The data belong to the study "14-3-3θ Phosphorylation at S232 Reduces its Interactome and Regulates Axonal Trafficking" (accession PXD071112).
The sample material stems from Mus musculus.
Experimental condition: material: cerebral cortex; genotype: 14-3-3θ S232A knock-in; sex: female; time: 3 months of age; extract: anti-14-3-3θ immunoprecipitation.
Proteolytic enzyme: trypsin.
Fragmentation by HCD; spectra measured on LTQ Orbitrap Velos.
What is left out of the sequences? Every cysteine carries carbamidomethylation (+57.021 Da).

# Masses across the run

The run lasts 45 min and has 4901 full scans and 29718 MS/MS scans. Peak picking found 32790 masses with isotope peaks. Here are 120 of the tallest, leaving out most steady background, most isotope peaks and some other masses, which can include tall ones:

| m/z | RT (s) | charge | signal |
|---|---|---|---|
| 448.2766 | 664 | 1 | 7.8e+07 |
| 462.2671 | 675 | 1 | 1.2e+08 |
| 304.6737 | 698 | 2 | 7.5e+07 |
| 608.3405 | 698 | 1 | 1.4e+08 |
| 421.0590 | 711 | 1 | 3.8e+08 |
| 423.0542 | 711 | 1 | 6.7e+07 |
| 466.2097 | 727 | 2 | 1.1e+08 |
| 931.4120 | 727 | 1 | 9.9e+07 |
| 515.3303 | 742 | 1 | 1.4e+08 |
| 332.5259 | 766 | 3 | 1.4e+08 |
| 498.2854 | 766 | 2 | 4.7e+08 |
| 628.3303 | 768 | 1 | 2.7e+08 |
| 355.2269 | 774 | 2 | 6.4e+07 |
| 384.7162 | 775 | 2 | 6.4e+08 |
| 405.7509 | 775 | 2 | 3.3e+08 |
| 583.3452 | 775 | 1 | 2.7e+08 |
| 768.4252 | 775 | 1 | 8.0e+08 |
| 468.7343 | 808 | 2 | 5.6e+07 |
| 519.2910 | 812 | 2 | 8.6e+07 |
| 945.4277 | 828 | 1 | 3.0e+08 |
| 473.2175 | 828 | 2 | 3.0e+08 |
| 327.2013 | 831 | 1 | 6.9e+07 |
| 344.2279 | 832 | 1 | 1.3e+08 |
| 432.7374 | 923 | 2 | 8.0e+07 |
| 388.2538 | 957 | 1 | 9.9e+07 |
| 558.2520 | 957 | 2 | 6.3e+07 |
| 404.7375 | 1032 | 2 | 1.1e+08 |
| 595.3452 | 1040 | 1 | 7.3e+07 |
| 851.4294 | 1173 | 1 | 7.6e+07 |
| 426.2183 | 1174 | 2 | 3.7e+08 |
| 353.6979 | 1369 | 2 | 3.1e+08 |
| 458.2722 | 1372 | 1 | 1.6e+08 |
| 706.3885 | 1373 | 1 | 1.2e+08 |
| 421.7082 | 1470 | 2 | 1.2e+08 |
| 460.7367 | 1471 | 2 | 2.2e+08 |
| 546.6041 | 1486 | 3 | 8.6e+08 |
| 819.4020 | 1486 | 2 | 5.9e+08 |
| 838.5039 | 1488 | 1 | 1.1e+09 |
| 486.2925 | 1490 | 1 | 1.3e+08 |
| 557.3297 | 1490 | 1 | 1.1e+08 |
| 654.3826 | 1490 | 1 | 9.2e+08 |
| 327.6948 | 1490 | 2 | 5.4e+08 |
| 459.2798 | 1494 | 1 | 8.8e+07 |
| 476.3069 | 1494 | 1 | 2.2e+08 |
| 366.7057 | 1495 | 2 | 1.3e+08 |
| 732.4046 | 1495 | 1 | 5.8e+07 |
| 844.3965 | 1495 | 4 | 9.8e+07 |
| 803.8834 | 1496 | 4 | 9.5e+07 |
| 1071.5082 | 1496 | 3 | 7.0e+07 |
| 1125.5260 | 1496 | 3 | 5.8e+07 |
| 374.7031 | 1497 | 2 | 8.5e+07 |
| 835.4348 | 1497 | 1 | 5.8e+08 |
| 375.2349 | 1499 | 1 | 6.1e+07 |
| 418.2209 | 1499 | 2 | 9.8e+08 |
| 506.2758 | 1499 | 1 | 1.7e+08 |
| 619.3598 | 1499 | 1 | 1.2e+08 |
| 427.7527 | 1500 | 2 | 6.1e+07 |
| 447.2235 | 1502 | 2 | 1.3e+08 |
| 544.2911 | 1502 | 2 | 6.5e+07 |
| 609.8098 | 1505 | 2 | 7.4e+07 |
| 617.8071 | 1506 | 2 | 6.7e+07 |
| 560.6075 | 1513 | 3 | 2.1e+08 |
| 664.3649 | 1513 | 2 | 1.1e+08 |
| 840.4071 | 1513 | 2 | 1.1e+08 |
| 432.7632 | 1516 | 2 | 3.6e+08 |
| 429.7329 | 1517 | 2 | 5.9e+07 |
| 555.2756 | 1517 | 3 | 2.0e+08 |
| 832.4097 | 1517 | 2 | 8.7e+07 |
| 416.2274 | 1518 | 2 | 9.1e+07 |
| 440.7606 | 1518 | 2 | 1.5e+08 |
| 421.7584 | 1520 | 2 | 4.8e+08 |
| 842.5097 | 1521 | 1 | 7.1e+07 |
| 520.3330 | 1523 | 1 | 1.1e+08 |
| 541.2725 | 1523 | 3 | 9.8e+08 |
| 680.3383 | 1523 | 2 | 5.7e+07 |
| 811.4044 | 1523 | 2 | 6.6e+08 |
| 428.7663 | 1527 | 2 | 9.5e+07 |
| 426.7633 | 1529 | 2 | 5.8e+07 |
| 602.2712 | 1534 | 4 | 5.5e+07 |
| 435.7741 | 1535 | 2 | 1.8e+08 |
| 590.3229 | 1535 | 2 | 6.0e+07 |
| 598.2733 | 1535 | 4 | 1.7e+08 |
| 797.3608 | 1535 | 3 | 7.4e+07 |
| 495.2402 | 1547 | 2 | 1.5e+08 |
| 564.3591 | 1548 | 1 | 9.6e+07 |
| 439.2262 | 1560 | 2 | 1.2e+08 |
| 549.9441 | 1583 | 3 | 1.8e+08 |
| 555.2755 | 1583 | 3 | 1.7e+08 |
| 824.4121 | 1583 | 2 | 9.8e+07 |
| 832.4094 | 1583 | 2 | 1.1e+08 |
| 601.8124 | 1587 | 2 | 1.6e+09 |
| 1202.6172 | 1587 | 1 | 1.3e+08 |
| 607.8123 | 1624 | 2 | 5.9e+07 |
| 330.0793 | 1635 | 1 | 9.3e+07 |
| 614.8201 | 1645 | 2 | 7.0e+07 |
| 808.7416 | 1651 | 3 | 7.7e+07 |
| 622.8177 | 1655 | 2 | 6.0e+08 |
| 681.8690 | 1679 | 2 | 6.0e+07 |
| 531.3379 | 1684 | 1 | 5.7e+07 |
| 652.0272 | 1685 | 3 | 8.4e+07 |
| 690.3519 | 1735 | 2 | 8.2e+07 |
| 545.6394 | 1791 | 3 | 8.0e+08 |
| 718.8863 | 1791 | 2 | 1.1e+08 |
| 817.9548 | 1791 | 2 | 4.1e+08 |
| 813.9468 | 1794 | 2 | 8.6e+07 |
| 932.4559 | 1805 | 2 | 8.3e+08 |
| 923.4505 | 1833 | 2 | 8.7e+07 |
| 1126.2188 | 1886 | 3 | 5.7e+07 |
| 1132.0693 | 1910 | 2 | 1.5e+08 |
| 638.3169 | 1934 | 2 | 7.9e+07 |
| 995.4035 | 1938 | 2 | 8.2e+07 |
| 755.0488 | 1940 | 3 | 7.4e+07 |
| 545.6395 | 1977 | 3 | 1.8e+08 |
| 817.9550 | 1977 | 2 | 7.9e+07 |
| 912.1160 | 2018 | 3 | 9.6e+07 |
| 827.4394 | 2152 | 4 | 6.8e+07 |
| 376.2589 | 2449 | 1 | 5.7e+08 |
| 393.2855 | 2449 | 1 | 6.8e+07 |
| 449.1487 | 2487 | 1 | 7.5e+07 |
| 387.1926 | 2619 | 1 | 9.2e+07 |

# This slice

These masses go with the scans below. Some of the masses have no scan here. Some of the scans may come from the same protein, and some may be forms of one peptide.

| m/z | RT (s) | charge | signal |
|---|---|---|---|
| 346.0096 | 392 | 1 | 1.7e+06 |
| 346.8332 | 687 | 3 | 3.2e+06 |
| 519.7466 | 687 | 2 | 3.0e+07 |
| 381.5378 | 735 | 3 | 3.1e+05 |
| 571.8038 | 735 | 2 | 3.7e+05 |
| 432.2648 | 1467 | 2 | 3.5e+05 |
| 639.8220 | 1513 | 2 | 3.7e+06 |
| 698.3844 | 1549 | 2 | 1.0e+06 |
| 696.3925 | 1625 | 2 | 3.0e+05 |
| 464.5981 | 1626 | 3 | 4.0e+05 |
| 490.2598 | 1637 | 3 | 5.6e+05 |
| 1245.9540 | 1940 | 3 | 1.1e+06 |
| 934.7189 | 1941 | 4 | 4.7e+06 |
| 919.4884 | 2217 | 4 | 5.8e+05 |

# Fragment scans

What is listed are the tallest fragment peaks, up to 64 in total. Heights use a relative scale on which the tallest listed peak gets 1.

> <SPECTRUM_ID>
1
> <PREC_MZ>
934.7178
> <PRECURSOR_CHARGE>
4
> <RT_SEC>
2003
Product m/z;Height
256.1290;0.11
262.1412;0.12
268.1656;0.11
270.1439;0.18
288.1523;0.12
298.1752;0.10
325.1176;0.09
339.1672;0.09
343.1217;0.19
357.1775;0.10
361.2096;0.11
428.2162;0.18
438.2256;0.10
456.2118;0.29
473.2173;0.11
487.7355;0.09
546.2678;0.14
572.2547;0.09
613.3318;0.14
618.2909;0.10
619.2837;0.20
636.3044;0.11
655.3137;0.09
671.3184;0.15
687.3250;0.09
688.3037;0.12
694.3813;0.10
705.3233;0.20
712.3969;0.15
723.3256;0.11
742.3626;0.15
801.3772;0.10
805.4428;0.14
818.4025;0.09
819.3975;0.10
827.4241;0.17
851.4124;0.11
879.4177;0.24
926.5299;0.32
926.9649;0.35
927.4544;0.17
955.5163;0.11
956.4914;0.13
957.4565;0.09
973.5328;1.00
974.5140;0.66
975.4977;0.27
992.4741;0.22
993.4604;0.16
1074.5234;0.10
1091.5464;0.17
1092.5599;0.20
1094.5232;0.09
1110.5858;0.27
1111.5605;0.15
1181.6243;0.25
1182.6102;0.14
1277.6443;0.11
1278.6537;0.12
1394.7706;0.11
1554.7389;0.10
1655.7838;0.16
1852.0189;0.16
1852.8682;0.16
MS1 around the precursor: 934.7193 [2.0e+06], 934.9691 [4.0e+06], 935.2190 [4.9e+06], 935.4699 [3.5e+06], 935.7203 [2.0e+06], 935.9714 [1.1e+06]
First choice: QSSGLYSLSSVVSVTSSSQPVTCNVAHPATNTKVDK, probability 90%
Ion assignments: [(262.1412, "y(2)"), (270.1439, "internal-PAT"), (298.1752, "internal-PVT"), (343.1217, "b(4)-NH3"), (361.2096, "y(3)"), (456.2118, "b(5)-NH3"), (572.2547, "internal-PVTCN"), (613.3318, "internal-PATNTK"), (618.2909, "b(6)-H2O"), (619.2837, "b(6)-NH3"), (636.3044, "b(6)"), (671.3184, "internal-PVTCNV"), (705.3233, "b(7)-H2O"), (723.3256, "b(7)"), (805.4428, "y(7)"), (818.4025, "b(8)-H2O"), (819.3975, "b(8)-NH3"), (955.5163, "y(9)-H2O"), (956.4914, "y(9)-NH3"), (973.5328, "y(9)"), (992.4741, "b(10)-H2O"), (993.4604, "b(10)-NH3"), (1091.5464, "b(11)-H2O"), (1092.5599, "y(10)-H2O"), (1110.5858, "y(10)"), (1181.6243, "y(11)"), (1277.6443, "b(13)-H2O"), (1278.6537, "b(13)-H2O iso1"), (1554.7389, "y(14)")]

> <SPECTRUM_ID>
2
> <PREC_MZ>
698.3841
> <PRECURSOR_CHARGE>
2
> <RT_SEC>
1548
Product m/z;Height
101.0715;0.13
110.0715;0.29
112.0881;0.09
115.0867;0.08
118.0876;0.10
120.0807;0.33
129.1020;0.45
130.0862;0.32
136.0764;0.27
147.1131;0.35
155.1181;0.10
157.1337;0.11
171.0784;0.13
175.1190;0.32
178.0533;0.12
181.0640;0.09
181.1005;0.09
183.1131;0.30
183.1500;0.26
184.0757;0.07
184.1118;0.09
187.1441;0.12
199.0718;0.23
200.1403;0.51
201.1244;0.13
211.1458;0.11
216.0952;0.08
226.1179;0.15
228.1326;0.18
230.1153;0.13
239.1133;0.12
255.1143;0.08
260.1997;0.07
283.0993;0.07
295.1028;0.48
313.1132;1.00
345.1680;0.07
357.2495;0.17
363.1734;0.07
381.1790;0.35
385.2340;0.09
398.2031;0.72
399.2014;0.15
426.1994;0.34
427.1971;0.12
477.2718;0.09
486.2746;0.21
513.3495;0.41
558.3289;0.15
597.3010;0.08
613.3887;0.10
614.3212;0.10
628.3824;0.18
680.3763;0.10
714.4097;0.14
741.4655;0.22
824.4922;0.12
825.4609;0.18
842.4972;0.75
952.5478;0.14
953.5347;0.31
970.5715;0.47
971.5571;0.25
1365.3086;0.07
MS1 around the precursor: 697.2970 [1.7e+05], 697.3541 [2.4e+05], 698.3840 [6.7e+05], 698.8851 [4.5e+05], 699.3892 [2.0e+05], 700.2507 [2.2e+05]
First choice: (-17.03)-QSNIQTLDRPIK, probability 99%
From: BTB/POZ domain-containing protein KCTD16 (Kctd16, Q5DTY9)
Ion assignments: [(101.0715, "Imm-Q"), (112.0881, "Imm-R-NH3"), (129.1020, "y(1)-H2O"), (130.0862, "y(1)-NH3"), (147.1131, "y(1)"), (171.0784, "a(2)"), (181.0640, "b(2)-H2O"), (183.1500, "internal-PI-CO"), (199.0718, "b(2)"), (200.1403, "internal-NI-CO"), (211.1458, "internal-PI"), (228.1326, "internal-NI"), (230.1153, "internal-QT"), (260.1997, "y(2)"), (295.1028, "b(3)-H2O"), (313.1132, "b(3)"), (357.2495, "y(3)"), (398.2031, "a(4)"), (426.1994, "b(4)"), (477.2718, "y(8)-NH3++"), (513.3495, "y(4)"), (628.3824, "y(5)"), (741.4655, "y(6)"), (824.4922, "y(7)-H2O"), (842.4972, "y(7)"), (952.5478, "y(8)-H2O"), (953.5347, "y(8)-NH3"), (970.5715, "y(8)")]

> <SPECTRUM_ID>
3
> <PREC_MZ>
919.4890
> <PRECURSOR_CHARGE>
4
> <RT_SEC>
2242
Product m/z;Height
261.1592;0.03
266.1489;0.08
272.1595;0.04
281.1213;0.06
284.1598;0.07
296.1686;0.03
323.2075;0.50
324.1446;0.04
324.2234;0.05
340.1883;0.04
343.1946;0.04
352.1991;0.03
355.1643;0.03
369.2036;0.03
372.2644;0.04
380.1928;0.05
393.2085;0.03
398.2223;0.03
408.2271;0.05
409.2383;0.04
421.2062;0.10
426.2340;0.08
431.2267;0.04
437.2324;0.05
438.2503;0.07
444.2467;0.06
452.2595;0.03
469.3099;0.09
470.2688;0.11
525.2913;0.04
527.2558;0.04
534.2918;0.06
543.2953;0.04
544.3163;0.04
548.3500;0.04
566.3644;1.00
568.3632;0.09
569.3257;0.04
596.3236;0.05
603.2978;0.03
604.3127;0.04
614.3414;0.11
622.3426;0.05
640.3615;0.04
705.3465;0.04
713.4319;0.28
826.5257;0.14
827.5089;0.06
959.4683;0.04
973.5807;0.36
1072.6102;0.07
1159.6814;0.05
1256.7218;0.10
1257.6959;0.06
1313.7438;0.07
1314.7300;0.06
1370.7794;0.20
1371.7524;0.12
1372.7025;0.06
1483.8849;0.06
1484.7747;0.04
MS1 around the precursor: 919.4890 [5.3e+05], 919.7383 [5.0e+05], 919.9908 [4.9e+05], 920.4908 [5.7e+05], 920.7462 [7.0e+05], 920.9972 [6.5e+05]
First choice: none found

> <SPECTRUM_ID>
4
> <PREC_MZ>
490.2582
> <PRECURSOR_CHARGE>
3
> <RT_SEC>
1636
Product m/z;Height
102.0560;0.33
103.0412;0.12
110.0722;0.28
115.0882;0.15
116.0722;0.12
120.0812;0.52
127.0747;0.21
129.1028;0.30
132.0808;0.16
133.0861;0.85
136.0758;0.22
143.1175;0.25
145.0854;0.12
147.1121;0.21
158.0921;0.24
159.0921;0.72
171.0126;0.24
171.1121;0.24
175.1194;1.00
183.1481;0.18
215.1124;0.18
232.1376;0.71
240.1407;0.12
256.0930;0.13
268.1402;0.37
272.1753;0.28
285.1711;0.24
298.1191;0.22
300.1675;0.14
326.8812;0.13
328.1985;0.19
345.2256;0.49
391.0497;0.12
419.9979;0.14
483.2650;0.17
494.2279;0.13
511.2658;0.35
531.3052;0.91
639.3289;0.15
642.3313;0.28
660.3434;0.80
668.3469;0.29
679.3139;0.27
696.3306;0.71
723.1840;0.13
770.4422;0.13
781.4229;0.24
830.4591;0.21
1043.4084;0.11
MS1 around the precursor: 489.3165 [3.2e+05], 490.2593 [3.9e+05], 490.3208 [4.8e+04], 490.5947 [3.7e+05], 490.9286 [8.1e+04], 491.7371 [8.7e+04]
First choice: QRPEQGLEWIGR, probability 99%
From: VDJ complex (A0NA69)
Ion assignments: [(102.0560, "Imm-E"), (143.1175, "internal-GL-CO"), (158.0921, "y(1)-NH3"), (159.0921, "Imm-W"), (171.1121, "internal-GL"), (175.1194, "y(1)"), (215.1124, "y(2)-NH3"), (232.1376, "y(2)"), (268.1402, "b(2)-NH3"), (285.1711, "b(2)"), (328.1985, "y(3)-NH3"), (345.2256, "y(3)"), (483.2650, "a(4)"), (494.2279, "b(4)-NH3"), (511.2658, "b(4)"), (531.3052, "y(4)"), (639.3289, "b(5)"), (642.3313, "y(5)-H2O"), (660.3434, "y(5)"), (668.3469, "a(6)"), (679.3139, "b(6)-NH3"), (696.3306, "b(6)"), (830.4591, "y(7)")]

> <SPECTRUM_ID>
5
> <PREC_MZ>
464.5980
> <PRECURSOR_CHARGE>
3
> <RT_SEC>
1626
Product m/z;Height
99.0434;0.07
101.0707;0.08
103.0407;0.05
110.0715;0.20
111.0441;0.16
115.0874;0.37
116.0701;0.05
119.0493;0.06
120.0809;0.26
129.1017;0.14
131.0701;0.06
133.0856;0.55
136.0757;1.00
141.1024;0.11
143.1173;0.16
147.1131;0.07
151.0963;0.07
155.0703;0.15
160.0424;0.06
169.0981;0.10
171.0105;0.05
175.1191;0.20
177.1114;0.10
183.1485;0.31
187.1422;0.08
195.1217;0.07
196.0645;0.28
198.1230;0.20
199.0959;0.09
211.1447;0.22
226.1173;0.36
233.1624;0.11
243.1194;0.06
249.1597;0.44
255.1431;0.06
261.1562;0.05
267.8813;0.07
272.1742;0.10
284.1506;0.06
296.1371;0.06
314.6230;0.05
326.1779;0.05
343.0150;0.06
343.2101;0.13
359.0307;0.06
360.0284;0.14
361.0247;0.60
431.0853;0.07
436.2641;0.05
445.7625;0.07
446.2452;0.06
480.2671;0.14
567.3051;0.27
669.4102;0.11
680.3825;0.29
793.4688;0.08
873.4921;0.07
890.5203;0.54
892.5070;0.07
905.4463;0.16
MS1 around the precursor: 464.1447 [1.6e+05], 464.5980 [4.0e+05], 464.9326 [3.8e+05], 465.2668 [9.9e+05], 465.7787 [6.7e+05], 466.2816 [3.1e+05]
First choice: YLPQPLLSHAPR, probability 99%
From: Cyclin-dependent kinase 18 (Cdk18, Q04899)
Ion assignments: [(101.0707, "Imm-Q"), (110.0715, "Imm-H"), (136.0757, "Imm-Y"), (175.1191, "y(1)"), (249.1597, "a(2)"), (255.1431, "y(2)-NH3"), (272.1742, "y(2)"), (284.1506, "y(5)++"), (296.1371, "internal-SHA"), (326.1779, "y(3)-NH3"), (343.2101, "y(3)"), (445.7625, "y(8)++"), (480.2671, "y(4)"), (567.3051, "y(5)"), (680.3825, "y(6)"), (793.4688, "y(7)"), (873.4921, "y(8)-NH3"), (890.5203, "y(8)")]

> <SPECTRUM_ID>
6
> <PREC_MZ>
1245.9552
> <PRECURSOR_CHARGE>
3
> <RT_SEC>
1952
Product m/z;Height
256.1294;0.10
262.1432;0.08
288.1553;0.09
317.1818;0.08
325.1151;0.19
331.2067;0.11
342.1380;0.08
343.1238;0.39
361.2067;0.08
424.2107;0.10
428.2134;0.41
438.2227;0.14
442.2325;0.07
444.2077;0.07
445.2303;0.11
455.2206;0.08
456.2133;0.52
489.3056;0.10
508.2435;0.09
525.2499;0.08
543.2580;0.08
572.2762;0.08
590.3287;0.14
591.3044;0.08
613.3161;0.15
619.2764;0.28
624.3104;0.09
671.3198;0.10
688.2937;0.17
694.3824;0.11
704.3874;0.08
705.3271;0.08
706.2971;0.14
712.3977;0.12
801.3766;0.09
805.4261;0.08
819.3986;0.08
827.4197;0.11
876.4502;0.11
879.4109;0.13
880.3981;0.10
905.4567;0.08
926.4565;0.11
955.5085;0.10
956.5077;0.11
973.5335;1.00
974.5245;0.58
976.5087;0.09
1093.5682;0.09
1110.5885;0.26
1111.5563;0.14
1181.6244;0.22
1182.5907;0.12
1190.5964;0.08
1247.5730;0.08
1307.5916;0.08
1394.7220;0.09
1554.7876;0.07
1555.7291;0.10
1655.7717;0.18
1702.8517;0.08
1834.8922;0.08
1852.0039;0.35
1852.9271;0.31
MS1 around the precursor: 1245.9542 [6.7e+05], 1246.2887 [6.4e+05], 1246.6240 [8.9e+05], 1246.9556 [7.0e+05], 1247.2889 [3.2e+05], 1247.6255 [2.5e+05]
Same neutral mass as scan 1, at another charge. Shared peaks include scan 1's y(2), y(3), y(7), y(9), y(10) and y(11).
First choice: QSSGLYSLSSVVSVTSSSQPVTCNVAHPATNTKVDK, probability 90%
Ion assignments: [(262.1432, "y(2)"), (288.1553, "internal-SLS"), (342.1380, "b(4)-H2O"), (343.1238, "b(4)-NH3"), (361.2067, "y(3)"), (455.2206, "b(5)-H2O"), (456.2133, "b(5)-NH3"), (489.3056, "y(4)"), (619.2764, "b(6)-NH3"), (671.3198, "internal-PVTCNV"), (704.3874, "y(6)"), (705.3271, "b(7)-H2O"), (706.2971, "b(7)-NH3"), (805.4261, "y(7)"), (819.3986, "b(8)-NH3"), (926.4565, "y(17)++"), (955.5085, "y(9)-H2O"), (956.5077, "y(9)-NH3"), (973.5335, "y(9)"), (1093.5682, "y(10)-NH3"), (1110.5885, "y(10)"), (1181.6244, "y(11)"), (1190.5964, "b(12)-H2O"), (1394.7220, "b(14)"), (1554.7876, "y(14)"), (1834.8922, "y(17)-NH3")]

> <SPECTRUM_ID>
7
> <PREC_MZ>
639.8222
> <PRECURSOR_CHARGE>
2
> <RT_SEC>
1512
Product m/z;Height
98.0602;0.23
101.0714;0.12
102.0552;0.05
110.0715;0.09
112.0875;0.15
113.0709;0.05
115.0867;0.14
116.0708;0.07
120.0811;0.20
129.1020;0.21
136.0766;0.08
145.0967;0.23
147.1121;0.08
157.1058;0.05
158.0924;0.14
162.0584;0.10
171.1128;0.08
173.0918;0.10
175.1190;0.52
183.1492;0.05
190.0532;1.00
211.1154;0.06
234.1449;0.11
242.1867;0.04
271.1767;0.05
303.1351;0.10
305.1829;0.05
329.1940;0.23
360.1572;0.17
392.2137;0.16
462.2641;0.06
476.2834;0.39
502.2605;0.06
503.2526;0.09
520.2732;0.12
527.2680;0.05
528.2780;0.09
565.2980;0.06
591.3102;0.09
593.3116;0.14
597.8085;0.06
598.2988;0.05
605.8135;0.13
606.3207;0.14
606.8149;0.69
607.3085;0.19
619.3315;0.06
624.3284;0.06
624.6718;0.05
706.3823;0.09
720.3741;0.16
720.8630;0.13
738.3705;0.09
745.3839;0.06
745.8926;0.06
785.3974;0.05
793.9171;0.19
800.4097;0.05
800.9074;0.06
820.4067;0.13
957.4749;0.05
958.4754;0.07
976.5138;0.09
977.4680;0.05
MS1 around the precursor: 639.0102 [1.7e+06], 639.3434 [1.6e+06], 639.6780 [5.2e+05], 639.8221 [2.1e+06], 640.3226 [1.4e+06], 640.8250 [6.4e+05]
First choice: (+42.01)-M(+15.99)IGVNSVQSASK, probability 99%
From: Pleckstrin and Sec7 domain containing 3 (Psd3, Q8C0E9)
Ion assignments: [(101.0714, "Imm-Q"), (129.1020, "y(1)-H2O"), (147.1121, "y(1)"), (162.0584, "a(1)"), (190.0532, "b(1)"), (234.1449, "y(2)"), (303.1351, "b(2)"), (305.1829, "y(3)"), (360.1572, "b(3)"), (392.2137, "y(4)"), (502.2605, "y(5)-H2O"), (503.2526, "y(5)-NH3"), (520.2732, "y(5)"), (619.3315, "y(6)"), (706.3823, "y(7)"), (820.4067, "y(8)"), (976.5138, "y(10)")]

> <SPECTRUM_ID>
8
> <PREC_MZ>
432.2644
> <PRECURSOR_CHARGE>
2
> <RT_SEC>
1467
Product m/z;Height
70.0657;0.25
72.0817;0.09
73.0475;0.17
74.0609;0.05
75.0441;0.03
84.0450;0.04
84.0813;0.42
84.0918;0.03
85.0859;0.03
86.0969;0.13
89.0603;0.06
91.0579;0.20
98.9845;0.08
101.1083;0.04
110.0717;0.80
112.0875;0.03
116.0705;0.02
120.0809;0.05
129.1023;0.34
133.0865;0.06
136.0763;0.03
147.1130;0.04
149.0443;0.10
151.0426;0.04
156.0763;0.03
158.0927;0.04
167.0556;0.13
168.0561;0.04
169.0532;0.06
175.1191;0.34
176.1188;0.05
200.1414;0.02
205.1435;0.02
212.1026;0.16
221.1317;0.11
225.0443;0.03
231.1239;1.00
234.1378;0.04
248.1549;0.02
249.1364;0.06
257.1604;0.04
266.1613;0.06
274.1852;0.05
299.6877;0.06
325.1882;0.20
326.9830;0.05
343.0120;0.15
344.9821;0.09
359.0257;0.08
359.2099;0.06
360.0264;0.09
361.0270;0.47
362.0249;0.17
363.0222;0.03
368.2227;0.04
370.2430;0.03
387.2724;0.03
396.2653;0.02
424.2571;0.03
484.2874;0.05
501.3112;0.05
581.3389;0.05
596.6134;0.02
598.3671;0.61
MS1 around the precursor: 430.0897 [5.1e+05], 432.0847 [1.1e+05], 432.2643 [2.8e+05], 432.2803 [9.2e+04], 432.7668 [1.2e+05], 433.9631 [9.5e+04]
First choice: KHPNIVR, probability 99%
From: Calcium/calmodulin-dependent protein kinase type II subunit alpha (Camk2a, P11798) (or a close relative)
Ion assignments: [(70.0657, "Imm-P"), (72.0817, "Imm-V"), (84.0813, "Imm-K-NH3"), (85.0859, "Imm-K-NH3 iso1"), (86.0969, "Imm-L/I"), (101.1083, "a(1)"), (110.0717, "Imm-H"), (112.0875, "Imm-R-NH3"), (158.0927, "y(1)-NH3"), (175.1191, "y(1)"), (249.1364, "b(2)-NH3"), (257.1604, "y(2)-NH3"), (266.1613, "b(2)"), (274.1852, "y(2)"), (299.6877, "y(5)++"), (325.1882, "internal-PNI"), (370.2430, "y(3)-NH3"), (387.2724, "y(3)"), (424.2571, "internal-PNIV"), (484.2874, "y(4)-NH3"), (501.3112, "y(4)"), (581.3389, "y(5)-NH3"), (598.3671, "y(5)")]

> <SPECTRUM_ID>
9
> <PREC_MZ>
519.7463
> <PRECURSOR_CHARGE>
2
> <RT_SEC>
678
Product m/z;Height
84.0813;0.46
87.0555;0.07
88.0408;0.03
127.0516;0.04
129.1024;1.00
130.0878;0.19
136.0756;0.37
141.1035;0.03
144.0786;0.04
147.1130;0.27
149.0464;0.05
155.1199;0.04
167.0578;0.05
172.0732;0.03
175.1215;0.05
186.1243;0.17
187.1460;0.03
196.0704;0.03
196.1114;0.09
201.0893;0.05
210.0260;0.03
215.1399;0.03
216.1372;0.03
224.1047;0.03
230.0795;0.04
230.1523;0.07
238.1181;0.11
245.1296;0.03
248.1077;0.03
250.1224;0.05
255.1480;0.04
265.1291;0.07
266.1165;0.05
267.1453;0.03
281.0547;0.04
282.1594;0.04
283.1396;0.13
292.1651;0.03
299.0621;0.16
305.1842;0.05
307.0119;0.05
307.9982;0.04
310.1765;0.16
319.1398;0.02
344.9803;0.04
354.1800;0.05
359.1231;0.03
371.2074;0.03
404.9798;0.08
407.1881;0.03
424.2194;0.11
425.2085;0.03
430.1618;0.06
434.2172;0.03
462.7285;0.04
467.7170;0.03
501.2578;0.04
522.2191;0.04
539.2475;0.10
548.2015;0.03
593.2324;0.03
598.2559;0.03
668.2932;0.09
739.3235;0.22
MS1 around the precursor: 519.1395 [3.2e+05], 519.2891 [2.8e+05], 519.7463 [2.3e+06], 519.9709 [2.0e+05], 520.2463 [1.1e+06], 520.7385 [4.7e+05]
First choice: NGKAEDNYK, probability 99%
Ion assignments: [(84.0813, "Imm-K-NH3"), (87.0555, "a(1)"), (88.0408, "Imm-D"), (129.1024, "y(1)-H2O"), (130.0878, "y(1)-NH3"), (136.0756, "Imm-Y"), (144.0786, "a(2)"), (147.1130, "y(1)"), (172.0732, "b(2)"), (282.1594, "b(3)-H2O"), (283.1396, "b(3)-NH3"), (292.1651, "y(2)-H2O"), (310.1765, "y(2)"), (354.1800, "b(4)-NH3"), (359.1231, "internal-EDN"), (371.2074, "b(4)"), (407.1881, "y(3)-NH3"), (424.2194, "y(3)"), (425.2085, "y(7)-H2O++"), (430.1618, "internal-AEDN"), (434.2172, "y(7)++"), (462.7285, "y(8)++"), (522.2191, "y(4)-NH3"), (539.2475, "y(4)"), (598.2559, "b(6)-NH3"), (668.2932, "y(5)"), (739.3235, "y(6)")]

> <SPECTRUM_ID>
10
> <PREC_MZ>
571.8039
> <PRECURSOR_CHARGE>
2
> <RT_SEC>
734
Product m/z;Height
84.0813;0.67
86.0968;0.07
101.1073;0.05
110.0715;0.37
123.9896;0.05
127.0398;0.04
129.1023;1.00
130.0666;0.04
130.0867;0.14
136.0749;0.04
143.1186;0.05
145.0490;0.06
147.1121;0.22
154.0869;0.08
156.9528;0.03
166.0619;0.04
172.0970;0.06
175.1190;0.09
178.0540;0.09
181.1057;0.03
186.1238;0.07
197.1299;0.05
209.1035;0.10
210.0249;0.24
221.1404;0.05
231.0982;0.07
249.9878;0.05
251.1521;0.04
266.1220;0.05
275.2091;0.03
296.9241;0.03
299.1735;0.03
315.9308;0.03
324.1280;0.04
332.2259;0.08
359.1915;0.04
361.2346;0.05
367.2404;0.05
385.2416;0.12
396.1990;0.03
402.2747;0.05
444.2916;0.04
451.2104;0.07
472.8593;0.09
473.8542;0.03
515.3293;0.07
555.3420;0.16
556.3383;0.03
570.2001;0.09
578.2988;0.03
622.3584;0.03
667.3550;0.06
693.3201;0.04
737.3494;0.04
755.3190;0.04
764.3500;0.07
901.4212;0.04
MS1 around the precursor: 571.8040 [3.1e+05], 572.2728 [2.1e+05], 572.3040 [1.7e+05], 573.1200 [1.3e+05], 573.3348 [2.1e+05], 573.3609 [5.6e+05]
First choice: KIHADMDGKK, probability 99%
From: PH and SEC7 domain-containing protein 3 (Psd3, Q2PFD7)
Ion assignments: [(84.0813, "Imm-K-NH3"), (86.0968, "Imm-L/I"), (101.1073, "a(1)"), (110.0715, "Imm-H"), (129.1023, "y(1)-H2O"), (130.0867, "y(1)-NH3"), (147.1121, "y(1)"), (275.2091, "y(2)"), (324.1280, "internal-HAD"), (332.2259, "y(3)"), (361.2346, "b(3)-H2O"), (451.2104, "y(8)++"), (578.2988, "y(5)"), (693.3201, "y(6)"), (764.3500, "y(7)"), (901.4212, "y(8)")]

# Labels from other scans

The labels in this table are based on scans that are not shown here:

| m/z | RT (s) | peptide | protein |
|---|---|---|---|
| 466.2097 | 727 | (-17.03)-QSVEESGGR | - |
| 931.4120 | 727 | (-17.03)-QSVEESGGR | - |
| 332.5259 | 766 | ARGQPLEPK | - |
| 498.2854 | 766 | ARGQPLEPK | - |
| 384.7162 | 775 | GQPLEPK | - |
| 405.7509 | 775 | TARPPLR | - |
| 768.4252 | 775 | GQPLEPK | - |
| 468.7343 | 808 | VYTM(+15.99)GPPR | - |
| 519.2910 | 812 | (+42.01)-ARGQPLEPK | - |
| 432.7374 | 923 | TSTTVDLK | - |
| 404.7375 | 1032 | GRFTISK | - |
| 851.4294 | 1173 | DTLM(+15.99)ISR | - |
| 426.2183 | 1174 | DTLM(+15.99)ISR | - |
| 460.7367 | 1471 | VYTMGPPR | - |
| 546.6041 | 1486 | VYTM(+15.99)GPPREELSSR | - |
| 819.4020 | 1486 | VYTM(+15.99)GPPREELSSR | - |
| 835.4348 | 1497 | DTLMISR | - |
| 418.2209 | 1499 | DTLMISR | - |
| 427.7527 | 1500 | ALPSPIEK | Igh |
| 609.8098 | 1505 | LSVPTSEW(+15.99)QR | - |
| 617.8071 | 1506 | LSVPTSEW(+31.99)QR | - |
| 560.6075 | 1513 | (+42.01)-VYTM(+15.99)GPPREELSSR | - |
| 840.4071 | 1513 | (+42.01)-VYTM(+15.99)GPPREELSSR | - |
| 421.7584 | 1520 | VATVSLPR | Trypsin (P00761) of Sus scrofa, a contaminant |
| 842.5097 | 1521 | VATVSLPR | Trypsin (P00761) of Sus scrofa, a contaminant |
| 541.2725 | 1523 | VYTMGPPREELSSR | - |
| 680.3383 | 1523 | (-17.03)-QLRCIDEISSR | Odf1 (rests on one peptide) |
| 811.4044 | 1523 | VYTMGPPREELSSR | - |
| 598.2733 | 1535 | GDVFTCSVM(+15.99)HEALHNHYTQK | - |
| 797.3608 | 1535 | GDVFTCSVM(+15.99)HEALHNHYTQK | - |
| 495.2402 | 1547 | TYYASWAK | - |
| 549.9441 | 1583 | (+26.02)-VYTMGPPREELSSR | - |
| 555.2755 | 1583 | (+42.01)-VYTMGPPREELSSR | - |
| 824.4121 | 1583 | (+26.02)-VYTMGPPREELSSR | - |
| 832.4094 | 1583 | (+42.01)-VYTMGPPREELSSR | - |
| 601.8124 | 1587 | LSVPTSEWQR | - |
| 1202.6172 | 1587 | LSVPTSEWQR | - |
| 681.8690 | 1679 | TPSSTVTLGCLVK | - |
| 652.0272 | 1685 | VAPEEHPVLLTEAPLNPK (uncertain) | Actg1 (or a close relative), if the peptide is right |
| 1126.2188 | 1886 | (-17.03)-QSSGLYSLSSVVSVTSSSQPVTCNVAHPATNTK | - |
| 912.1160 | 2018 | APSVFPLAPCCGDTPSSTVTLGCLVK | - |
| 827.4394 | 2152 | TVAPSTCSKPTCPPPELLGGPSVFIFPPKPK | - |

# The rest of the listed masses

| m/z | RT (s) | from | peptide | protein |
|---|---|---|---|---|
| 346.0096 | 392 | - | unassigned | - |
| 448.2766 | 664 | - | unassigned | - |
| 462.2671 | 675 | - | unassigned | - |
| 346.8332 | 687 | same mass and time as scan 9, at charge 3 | NGKAEDNYK | - |
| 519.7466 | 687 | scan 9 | NGKAEDNYK | - |
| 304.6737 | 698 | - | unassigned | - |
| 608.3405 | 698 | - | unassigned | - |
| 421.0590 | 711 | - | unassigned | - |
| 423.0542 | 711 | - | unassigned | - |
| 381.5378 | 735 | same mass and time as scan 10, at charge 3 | KIHADMDGKK | Psd3 |
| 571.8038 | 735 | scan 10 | KIHADMDGKK | Psd3 |
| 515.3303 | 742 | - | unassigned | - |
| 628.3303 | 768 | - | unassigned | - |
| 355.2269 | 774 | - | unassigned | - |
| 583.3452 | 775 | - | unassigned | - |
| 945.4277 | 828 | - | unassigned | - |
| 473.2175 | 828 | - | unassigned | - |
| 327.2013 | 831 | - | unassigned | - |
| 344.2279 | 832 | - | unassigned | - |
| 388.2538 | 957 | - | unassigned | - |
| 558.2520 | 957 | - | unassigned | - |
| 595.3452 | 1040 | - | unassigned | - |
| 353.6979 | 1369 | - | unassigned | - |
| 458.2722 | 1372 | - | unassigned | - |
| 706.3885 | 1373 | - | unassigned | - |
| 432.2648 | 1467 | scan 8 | KHPNIVR | Camk2a (or a close relative) |
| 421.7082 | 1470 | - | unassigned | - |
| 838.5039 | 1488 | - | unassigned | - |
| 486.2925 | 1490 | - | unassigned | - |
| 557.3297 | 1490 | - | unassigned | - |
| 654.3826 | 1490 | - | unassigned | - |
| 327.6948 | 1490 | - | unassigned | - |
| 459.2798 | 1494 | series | likely an ethoxylated polymer, in a series with steps of C2H4O | - |
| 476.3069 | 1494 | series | likely an ethoxylated polymer, in a series with steps of C2H4O | - |
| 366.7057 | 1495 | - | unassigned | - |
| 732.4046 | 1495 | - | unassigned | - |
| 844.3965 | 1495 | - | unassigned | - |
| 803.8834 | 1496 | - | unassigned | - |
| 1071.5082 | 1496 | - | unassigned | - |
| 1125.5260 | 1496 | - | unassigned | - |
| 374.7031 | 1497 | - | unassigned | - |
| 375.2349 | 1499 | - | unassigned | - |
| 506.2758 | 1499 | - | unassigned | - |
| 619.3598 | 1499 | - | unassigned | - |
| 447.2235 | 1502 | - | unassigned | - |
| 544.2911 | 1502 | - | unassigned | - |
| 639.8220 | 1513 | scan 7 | (+42.01)-M(+15.99)IGVNSVQSASK | Psd3 |
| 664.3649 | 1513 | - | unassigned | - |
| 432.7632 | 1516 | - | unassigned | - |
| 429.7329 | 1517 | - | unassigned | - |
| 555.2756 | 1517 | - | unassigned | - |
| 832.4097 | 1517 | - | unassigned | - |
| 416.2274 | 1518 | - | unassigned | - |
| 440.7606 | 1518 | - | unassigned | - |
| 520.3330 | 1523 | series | likely an ethoxylated polymer, in a series with steps of C2H4O | - |
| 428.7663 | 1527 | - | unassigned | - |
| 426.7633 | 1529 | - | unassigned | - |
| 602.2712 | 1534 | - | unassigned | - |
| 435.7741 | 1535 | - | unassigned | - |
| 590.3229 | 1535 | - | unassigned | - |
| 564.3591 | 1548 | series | likely an ethoxylated polymer, in a series with steps of C2H4O | - |
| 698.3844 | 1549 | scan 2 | (-17.03)-QSNIQTLDRPIK | Kctd16 |
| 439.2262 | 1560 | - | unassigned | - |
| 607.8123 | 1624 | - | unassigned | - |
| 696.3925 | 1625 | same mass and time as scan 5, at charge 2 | YLPQPLLSHAPR | Cdk18 |
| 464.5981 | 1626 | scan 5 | YLPQPLLSHAPR | Cdk18 |
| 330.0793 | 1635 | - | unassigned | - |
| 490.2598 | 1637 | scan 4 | QRPEQGLEWIGR | VDJ complex (A0NA69) |
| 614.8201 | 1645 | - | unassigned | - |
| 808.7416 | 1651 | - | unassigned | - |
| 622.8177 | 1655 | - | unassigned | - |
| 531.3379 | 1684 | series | likely an ethoxylated polymer, in a series with steps of C2H4O | - |
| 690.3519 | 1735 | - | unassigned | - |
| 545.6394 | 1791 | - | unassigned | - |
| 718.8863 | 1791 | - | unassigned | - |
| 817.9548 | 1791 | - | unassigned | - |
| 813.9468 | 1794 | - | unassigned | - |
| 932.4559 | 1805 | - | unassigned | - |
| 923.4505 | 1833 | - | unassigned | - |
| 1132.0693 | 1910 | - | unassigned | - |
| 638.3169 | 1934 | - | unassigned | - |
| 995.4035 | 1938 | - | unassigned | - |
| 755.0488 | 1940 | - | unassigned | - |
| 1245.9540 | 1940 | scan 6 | QSSGLYSLSSVVSVTSSSQPVTCNVAHPATNTKVDK | - |
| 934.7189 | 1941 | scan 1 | QSSGLYSLSSVVSVTSSSQPVTCNVAHPATNTKVDK | - |
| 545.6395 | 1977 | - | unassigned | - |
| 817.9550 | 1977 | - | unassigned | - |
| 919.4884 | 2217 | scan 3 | unassigned | - |
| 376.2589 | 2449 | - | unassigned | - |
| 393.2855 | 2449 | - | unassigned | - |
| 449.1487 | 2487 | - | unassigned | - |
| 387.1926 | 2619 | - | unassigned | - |